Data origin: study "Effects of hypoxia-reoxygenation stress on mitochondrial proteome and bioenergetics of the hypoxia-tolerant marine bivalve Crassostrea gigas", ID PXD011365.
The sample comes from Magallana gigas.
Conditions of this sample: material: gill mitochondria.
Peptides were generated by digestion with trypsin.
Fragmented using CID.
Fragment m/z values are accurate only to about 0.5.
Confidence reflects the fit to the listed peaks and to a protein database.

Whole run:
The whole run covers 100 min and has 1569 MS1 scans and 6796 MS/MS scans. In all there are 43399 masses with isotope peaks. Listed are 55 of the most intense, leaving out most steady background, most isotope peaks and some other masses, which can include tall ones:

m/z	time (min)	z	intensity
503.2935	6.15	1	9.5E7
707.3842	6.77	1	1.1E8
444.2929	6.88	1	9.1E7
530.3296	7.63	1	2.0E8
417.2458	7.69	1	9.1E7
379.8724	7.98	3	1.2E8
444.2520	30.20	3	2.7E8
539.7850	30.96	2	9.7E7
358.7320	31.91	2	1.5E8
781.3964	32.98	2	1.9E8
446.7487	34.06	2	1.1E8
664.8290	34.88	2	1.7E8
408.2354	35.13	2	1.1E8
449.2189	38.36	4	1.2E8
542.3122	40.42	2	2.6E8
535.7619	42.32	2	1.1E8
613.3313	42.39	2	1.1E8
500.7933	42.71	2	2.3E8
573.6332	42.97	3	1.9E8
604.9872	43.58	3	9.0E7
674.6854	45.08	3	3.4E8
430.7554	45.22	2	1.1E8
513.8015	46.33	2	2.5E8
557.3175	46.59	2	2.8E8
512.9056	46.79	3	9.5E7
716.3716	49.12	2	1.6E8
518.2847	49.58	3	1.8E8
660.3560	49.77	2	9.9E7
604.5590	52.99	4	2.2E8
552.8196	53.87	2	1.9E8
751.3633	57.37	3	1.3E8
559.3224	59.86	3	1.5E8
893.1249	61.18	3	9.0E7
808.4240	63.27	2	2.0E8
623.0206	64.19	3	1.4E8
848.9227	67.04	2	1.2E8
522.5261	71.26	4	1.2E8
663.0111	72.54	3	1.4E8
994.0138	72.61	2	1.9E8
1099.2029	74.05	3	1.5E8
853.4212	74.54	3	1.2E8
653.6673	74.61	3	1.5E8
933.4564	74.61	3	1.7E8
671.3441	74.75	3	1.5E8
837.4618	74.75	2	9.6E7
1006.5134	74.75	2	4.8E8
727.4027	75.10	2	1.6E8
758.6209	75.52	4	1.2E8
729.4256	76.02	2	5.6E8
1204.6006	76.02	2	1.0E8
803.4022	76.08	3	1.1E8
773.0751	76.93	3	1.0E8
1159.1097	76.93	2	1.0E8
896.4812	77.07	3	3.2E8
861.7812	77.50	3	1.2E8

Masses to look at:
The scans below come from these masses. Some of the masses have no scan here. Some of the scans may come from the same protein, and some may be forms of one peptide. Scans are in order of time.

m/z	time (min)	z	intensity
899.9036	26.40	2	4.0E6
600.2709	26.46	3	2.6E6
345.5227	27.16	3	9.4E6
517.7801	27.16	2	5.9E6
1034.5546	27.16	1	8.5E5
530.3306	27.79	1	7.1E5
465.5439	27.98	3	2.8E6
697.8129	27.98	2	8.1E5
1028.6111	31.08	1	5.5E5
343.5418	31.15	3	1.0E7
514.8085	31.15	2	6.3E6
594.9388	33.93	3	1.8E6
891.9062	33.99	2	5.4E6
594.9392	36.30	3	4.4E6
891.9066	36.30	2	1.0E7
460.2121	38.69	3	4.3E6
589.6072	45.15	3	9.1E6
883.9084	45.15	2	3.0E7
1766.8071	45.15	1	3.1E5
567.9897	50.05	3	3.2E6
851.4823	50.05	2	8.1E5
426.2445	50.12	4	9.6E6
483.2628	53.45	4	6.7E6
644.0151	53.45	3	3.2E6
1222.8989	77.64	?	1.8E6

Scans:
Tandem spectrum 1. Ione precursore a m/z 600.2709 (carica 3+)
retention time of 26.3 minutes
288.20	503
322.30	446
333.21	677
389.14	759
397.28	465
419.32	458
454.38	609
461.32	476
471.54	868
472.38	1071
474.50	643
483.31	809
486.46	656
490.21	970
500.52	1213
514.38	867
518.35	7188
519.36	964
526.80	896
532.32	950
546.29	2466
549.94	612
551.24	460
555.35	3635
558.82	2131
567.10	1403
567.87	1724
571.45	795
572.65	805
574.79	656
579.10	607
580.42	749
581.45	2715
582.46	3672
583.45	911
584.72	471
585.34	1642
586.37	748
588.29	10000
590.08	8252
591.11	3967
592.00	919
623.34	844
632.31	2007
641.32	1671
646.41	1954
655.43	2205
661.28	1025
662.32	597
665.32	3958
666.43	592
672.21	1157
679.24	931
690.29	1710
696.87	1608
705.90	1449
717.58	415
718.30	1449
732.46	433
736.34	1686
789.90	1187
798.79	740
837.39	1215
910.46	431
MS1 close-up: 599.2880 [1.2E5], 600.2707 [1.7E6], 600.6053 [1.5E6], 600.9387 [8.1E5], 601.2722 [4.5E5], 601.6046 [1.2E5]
Possible sequences:
  SDDATLSGSQTAM(+15.99)PVM(+15.99)R (99%)
Peak assignments: y_2 at 322.30, y_5++ at 333.21, b_4 at 389.14, y_7++ at 419.32, y_8++ at 483.31, b_5 at 490.21, y_4 at 518.35, y_4 M+1 at 519.36, y_9++ at 526.80, b_11++ at 532.32, y_10++ at 555.35, b_12-H2O++ at 558.82, b_12++ at 567.87, b_6-H2O at 585.34, b_6-H2O M+1 at 586.37, b_13-H2O++ at 632.31, b_13++ at 641.32, y_12++ at 655.43, y_5 at 665.32, y_5 M+1 at 666.43, b_7 at 690.29, y_13++ at 705.90, y_6-H2O at 718.30, y_6 at 736.34, y_15++ at 798.79, y_7 at 837.39

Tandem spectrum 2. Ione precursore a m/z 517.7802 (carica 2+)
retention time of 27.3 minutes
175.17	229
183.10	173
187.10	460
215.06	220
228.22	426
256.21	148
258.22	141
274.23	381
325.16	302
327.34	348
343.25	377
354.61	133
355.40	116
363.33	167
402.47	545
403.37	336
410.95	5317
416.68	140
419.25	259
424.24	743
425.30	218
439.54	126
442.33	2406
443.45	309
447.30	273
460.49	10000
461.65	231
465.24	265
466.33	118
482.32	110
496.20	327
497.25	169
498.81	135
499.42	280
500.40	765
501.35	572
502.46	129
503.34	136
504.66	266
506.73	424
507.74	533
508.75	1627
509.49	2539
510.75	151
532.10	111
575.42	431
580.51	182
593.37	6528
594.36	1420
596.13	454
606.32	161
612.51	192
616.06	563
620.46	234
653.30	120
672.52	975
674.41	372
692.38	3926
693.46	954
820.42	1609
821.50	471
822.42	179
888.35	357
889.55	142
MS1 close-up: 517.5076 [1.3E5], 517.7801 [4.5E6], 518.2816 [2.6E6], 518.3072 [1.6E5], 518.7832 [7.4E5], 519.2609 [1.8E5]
Possible sequences:
  DVKVPGYEK (99%)
Peak assignments: a_2 at 187.10, b_2 at 215.06, b_3-H2O at 325.16, b_3 at 343.25, y_7++ at 410.95, b_4-H2O at 424.24, b_4 at 442.33, b_4 M+1 at 443.45, y_8++ at 460.49, y_4 at 496.20, parent-H2O++ at 508.75, y_5 at 593.37, y_5 M+1 at 594.36, y_6-H2O at 674.41, y_6 at 692.38, y_6 M+1 at 693.46, y_7 at 820.42, y_7 M+1 at 821.50, b_8 at 888.35, b_8 M+1 at 889.55

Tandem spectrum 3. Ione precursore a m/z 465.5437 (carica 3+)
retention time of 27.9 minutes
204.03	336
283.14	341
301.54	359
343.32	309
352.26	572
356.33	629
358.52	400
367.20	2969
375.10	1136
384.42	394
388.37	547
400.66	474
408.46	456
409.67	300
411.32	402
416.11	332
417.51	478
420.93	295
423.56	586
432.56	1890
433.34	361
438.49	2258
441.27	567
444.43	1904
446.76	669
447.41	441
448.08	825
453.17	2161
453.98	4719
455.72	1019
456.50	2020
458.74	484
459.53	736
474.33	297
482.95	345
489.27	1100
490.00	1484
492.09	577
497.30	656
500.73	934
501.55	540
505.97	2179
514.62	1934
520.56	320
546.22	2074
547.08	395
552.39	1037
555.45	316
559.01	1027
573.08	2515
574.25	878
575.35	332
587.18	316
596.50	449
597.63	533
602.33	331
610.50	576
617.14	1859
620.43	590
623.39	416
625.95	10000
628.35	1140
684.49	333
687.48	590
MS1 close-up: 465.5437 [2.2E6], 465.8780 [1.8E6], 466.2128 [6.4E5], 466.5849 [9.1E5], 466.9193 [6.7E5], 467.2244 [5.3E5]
Possible sequences:
  GSFRGDM(+15.99)NFYGK (99%)
Peak assignments: y_3 at 367.20, b_4 at 448.08, b_9-H2O++ at 505.97, y_9++ at 552.39, b_6 at 620.43, y_10++ at 625.95, y_5 at 628.35

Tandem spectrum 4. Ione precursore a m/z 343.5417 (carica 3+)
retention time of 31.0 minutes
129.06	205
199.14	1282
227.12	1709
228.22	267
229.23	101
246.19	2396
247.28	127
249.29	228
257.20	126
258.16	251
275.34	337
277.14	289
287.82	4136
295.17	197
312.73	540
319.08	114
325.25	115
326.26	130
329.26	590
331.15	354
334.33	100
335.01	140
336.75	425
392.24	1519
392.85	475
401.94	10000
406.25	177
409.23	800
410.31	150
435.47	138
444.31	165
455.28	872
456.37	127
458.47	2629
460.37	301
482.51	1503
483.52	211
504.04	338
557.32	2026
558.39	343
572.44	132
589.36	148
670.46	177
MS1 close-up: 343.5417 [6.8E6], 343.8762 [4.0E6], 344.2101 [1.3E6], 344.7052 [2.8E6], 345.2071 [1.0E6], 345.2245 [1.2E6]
Possible sequences:
  ILLDGRDVK (98%)
Peak assignments: y_1-H2O at 129.06, a_2 at 199.14, b_2 at 227.12, y_2 at 246.19, y_5++ at 287.82, b_7++ at 392.24, y_7++ at 401.94, b_4 at 455.28, b_4 M+1 at 456.37, y_8++ at 458.47, y_5-NH3 at 557.32, y_5-NH3 M+1 at 558.39

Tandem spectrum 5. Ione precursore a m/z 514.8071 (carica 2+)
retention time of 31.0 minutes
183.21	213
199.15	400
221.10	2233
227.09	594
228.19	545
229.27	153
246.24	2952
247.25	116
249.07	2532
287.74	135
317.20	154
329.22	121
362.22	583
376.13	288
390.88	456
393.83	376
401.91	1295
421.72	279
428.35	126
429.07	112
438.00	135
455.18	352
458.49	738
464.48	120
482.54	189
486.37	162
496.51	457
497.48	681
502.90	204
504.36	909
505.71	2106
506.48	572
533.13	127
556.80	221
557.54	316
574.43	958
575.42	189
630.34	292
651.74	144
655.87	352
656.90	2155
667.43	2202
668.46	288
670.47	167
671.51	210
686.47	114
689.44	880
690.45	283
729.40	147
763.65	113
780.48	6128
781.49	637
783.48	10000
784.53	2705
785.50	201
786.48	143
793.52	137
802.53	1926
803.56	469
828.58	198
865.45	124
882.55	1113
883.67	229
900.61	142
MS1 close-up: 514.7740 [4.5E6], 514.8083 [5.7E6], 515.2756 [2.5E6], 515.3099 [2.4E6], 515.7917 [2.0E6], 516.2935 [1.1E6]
The same neutral mass as scan 4, in a different charge state and at about the same time. The peaks in common include that scan's b_2, y_2, y_7++ and y_8++.
Possible sequences:
  ILLDGRDVK (90%)
Peak assignments: a_2 at 199.15, b_2 at 227.09, y_2 at 246.24, y_7++ at 401.91, y_8++ at 458.49, parent-H2O++ at 505.71, y_5 at 574.43, y_5 M+1 at 575.42, b_6 at 668.46, y_6-H2O at 671.51, y_6 at 689.44, y_6 M+1 at 690.45, b_7 at 783.48, y_7 at 802.53, y_7 M+1 at 803.56, b_8 at 882.55, b_8 M+1 at 883.67

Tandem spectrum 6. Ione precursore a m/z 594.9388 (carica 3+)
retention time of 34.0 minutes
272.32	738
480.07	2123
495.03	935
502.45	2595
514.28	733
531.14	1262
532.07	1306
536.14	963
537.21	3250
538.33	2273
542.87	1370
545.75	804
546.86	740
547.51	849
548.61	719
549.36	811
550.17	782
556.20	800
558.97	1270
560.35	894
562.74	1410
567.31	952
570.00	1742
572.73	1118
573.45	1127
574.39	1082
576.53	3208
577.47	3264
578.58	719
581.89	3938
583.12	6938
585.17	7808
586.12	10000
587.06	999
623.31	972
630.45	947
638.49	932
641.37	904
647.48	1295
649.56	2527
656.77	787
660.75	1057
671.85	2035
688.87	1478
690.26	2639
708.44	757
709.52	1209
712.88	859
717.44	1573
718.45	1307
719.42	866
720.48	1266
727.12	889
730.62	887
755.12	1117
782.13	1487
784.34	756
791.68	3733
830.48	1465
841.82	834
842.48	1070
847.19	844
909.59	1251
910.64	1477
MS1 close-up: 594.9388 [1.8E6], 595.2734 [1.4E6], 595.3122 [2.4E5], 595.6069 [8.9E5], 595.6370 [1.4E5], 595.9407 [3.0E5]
Compared with scan 1, this peptide measures about 16.00 Da lighter. The peaks in common include scan 1's b_13++. Moved by the same mass, divided by the ion's charge: scan 1's y_4 to 502.45, y_5 to 649.56, y_6 to 720.48, y_10++ to 547.51, y_12++ to 647.48.
Possible sequences:
  SDDATLSGSQTAM(+15.99)PVMR (85%)
Peak assignments: y_4 at 502.45, y_10++ at 547.51, b_13++ at 641.37, y_12++ at 647.48, y_5 at 649.56, b_14++ or b_7 at 690.26, y_6 at 720.48

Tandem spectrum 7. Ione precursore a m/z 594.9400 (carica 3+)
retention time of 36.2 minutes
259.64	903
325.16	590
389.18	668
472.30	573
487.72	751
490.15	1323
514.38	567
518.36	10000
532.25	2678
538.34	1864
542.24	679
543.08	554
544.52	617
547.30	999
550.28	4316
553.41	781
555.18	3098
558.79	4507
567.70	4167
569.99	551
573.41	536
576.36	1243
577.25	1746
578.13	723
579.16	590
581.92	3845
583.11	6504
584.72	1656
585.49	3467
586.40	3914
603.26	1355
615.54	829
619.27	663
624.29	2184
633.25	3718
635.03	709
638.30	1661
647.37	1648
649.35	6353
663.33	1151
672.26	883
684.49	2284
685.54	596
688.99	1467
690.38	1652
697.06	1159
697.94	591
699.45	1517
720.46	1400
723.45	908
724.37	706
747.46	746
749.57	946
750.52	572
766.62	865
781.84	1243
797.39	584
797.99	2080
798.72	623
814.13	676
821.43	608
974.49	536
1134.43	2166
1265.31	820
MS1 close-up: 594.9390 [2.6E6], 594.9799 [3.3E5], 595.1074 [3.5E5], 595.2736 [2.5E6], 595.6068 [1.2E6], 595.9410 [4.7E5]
The same precursor as scan 6, but 2 min later. A modification may sit on another residue here, which would move the fragments between the two sites. Shared peaks include that scan's y_5, y_6, y_10++ and y_12++.
Possible sequences:
  SDDATLSGSQTAMPVM(+15.99)R (99%)
Peak assignments: y_4++ at 259.64, y_5++ at 325.16, b_4 at 389.18, b_5-H2O at 472.30, b_5 at 490.15, y_4 at 518.36, b_11++ at 532.25, y_10-H2O++ at 538.34, y_10++ at 547.30, b_12-H2O++ at 558.79, b_12++ at 567.70, y_11-H2O++ at 581.92, b_6 at 603.26, b_13-H2O++ at 624.29, b_13++ at 633.25, y_12++ at 647.37, y_5 at 649.35, b_7-H2O at 672.26, y_13-H2O++ at 688.99, b_7 at 690.38, y_6 at 720.46, b_8 at 747.46, y_7 at 821.43, b_12 at 1134.43

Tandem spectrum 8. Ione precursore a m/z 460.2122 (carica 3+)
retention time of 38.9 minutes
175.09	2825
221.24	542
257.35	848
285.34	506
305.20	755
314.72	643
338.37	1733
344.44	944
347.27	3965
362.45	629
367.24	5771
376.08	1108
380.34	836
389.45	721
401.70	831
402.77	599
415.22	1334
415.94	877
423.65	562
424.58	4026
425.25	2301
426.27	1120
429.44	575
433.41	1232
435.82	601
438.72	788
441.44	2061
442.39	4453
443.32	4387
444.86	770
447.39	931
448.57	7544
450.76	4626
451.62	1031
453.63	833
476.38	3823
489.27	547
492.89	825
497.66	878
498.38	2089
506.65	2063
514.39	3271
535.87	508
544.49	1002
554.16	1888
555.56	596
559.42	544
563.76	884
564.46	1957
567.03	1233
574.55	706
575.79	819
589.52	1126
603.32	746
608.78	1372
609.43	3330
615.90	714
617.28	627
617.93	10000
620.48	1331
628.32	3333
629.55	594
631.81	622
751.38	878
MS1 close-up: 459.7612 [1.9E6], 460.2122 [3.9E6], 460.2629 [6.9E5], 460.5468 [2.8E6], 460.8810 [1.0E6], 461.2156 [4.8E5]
Compared with scan 3, the neutral mass is about 15.99 Da lighter. The peaks in common include scan 3's b_4, b_6, y_3 and y_5. Moved by the same mass, divided by the ion's charge: scan 3's y_9++ to 544.49, y_10++ to 617.93.
Possible sequences:
  GSFRGDMNFYGK (99%)
Peak assignments: y_5++ at 314.72, y_3 at 367.24, y_6++ at 380.34, b_8++ at 433.41, b_4 at 448.57, y_4 at 514.39, y_9++ at 544.49, y_10++ at 617.93, b_6 at 620.48, y_5 at 628.32, b_7 at 751.38

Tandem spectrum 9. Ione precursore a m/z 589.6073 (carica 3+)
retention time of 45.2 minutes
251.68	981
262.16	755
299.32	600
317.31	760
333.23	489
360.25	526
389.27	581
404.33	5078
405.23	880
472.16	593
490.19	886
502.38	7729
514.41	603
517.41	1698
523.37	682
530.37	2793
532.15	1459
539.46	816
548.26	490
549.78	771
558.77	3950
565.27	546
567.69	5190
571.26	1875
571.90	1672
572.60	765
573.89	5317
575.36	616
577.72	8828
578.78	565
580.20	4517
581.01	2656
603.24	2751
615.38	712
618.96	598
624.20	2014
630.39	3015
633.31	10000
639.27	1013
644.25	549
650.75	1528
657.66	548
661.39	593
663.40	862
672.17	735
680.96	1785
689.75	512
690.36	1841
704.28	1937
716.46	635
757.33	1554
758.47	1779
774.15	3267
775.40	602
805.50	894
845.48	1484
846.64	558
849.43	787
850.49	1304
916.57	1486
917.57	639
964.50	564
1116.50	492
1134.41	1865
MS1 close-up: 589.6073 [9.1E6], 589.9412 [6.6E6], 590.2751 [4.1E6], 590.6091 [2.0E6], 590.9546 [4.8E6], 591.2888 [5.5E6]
Relative to scan 6, this peptide measures about 15.99 Da lighter. The peaks in common include that scan's y_4. Moved by the same mass, divided by the ion's charge: that scan's y_5 to 633.31, y_6 to 704.28, y_10++ to 539.46, y_12++ to 639.27.
Possible sequences:
  SDDATLSGSQTAMPVMR (99%)
Peak assignments: y_4++ at 251.68, y_5++ at 317.31, b_4 at 389.27, b_5-H2O at 472.16, b_5 at 490.19, y_4 at 502.38, b_11-H2O++ at 523.37, y_10-H2O++ at 530.37, b_11++ at 532.15, y_10++ at 539.46, b_12-H2O++ at 558.77, b_12++ at 567.69, y_11-H2O++ at 573.89, b_6 at 603.24, y_5-H2O at 615.38, b_13-H2O++ at 624.20, y_12-H2O++ at 630.39, y_5 at 633.31, y_12++ at 639.27, b_7-H2O at 672.17, y_13-H2O++ at 680.96, y_13++ at 689.75, b_7 at 690.36, y_6 at 704.28, y_7 at 805.50, b_12-H2O at 1116.50, b_12 at 1134.41

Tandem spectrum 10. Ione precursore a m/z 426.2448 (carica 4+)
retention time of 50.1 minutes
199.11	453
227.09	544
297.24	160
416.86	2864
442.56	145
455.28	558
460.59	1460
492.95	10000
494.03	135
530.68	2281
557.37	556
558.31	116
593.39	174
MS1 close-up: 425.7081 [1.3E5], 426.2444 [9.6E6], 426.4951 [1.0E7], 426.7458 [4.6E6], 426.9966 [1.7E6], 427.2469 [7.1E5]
Possible sequences:
  ILLDGRDVKVPGYEK (90%)
Peak assignments: a_2 at 199.11, b_2 at 227.09, y_11+++ at 416.86, b_4 at 455.28, y_8++ at 460.59, y_13+++ at 492.95, y_14+++ at 530.68

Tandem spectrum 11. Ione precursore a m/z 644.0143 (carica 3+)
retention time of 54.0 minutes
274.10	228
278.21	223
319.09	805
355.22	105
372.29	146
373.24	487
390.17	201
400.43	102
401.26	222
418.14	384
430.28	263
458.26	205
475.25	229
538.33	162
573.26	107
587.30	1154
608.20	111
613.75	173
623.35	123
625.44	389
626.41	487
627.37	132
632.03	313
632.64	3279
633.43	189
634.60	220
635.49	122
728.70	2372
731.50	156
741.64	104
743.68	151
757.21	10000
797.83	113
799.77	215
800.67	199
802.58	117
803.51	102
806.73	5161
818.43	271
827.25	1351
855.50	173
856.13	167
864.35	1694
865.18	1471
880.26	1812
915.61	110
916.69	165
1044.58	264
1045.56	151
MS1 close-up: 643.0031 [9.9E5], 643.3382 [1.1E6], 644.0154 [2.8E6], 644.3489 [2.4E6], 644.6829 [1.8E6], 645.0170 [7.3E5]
Possible sequences:
  GNFVGPTILHYVKPEMK (99%)
Peak assignments: y_2 at 278.21, b_3 at 319.09, b_4-NH3 at 401.26, b_4 at 418.14, b_5-NH3 at 458.26, b_5 at 475.25, y_15+++ at 587.30, y_5 at 632.64, y_12++ at 728.70, y_13++ at 757.21, y_14++ at 806.73, b_15++ at 827.25, y_15++ at 880.26

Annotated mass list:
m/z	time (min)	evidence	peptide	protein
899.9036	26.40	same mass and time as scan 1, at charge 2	SDDATLSGSQTAM(+15.99)PVM(+15.99)R	methylmalonate-semialdehyde dehydrogenase (CoA acylating) (K1R252)
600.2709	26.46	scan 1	SDDATLSGSQTAM(+15.99)PVM(+15.99)R	methylmalonate-semialdehyde dehydrogenase (CoA acylating) (K1R252)
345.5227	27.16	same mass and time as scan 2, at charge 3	DVKVPGYEK	methylmalonate-semialdehyde dehydrogenase (CoA acylating) (K1R252)
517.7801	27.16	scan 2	DVKVPGYEK	methylmalonate-semialdehyde dehydrogenase (CoA acylating) (K1R252)
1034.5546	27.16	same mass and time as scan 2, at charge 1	DVKVPGYEK	methylmalonate-semialdehyde dehydrogenase (CoA acylating) (K1R252)
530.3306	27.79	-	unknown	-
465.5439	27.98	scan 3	GSFRGDM(+15.99)NFYGK	methylmalonate-semialdehyde dehydrogenase (CoA acylating) (K1R252)
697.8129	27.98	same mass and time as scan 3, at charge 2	GSFRGDM(+15.99)NFYGK	methylmalonate-semialdehyde dehydrogenase (CoA acylating) (K1R252)
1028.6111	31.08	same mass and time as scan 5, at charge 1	ILLDGRDVK	methylmalonate-semialdehyde dehydrogenase (CoA acylating) (K1R252)
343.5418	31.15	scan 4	ILLDGRDVK	methylmalonate-semialdehyde dehydrogenase (CoA acylating) (K1R252)
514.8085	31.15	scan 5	ILLDGRDVK	methylmalonate-semialdehyde dehydrogenase (CoA acylating) (K1R252)
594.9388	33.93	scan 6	SDDATLSGSQTAM(+15.99)PVMR	methylmalonate-semialdehyde dehydrogenase (CoA acylating) (K1R252)
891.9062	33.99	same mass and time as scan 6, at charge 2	SDDATLSGSQTAM(+15.99)PVMR	methylmalonate-semialdehyde dehydrogenase (CoA acylating) (K1R252)
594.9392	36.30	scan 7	SDDATLSGSQTAMPVM(+15.99)R	methylmalonate-semialdehyde dehydrogenase (CoA acylating) (K1R252)
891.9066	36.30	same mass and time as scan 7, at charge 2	SDDATLSGSQTAMPVM(+15.99)R	methylmalonate-semialdehyde dehydrogenase (CoA acylating) (K1R252)
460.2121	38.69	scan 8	GSFRGDMNFYGK	methylmalonate-semialdehyde dehydrogenase (CoA acylating) (K1R252)
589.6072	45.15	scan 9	SDDATLSGSQTAMPVMR	methylmalonate-semialdehyde dehydrogenase (CoA acylating) (K1R252)
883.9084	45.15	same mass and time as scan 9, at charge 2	SDDATLSGSQTAMPVMR	methylmalonate-semialdehyde dehydrogenase (CoA acylating) (K1R252)
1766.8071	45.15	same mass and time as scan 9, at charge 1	SDDATLSGSQTAMPVMR	methylmalonate-semialdehyde dehydrogenase (CoA acylating) (K1R252)
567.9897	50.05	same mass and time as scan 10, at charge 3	ILLDGRDVKVPGYEK	methylmalonate-semialdehyde dehydrogenase (CoA acylating) (K1R252)
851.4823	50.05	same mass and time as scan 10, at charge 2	ILLDGRDVKVPGYEK	methylmalonate-semialdehyde dehydrogenase (CoA acylating) (K1R252)
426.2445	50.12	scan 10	ILLDGRDVKVPGYEK	methylmalonate-semialdehyde dehydrogenase (CoA acylating) (K1R252)
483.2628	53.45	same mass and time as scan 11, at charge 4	GNFVGPTILHYVKPEMK	methylmalonate-semialdehyde dehydrogenase (CoA acylating) (K1R252)
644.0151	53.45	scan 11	GNFVGPTILHYVKPEMK	methylmalonate-semialdehyde dehydrogenase (CoA acylating) (K1R252)
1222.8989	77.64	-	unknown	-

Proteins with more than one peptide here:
- Scans 1, 2, 3, 4, 5, 6, 7, 8, 9, 10 and 11: 6 peptides of methylmalonate-semialdehyde dehydrogenase (CoA acylating) (CGI_10016140, K1R252, Magallana gigas). These scans cover residues 372-403, 480-491 and 509-525 of its 525 residues.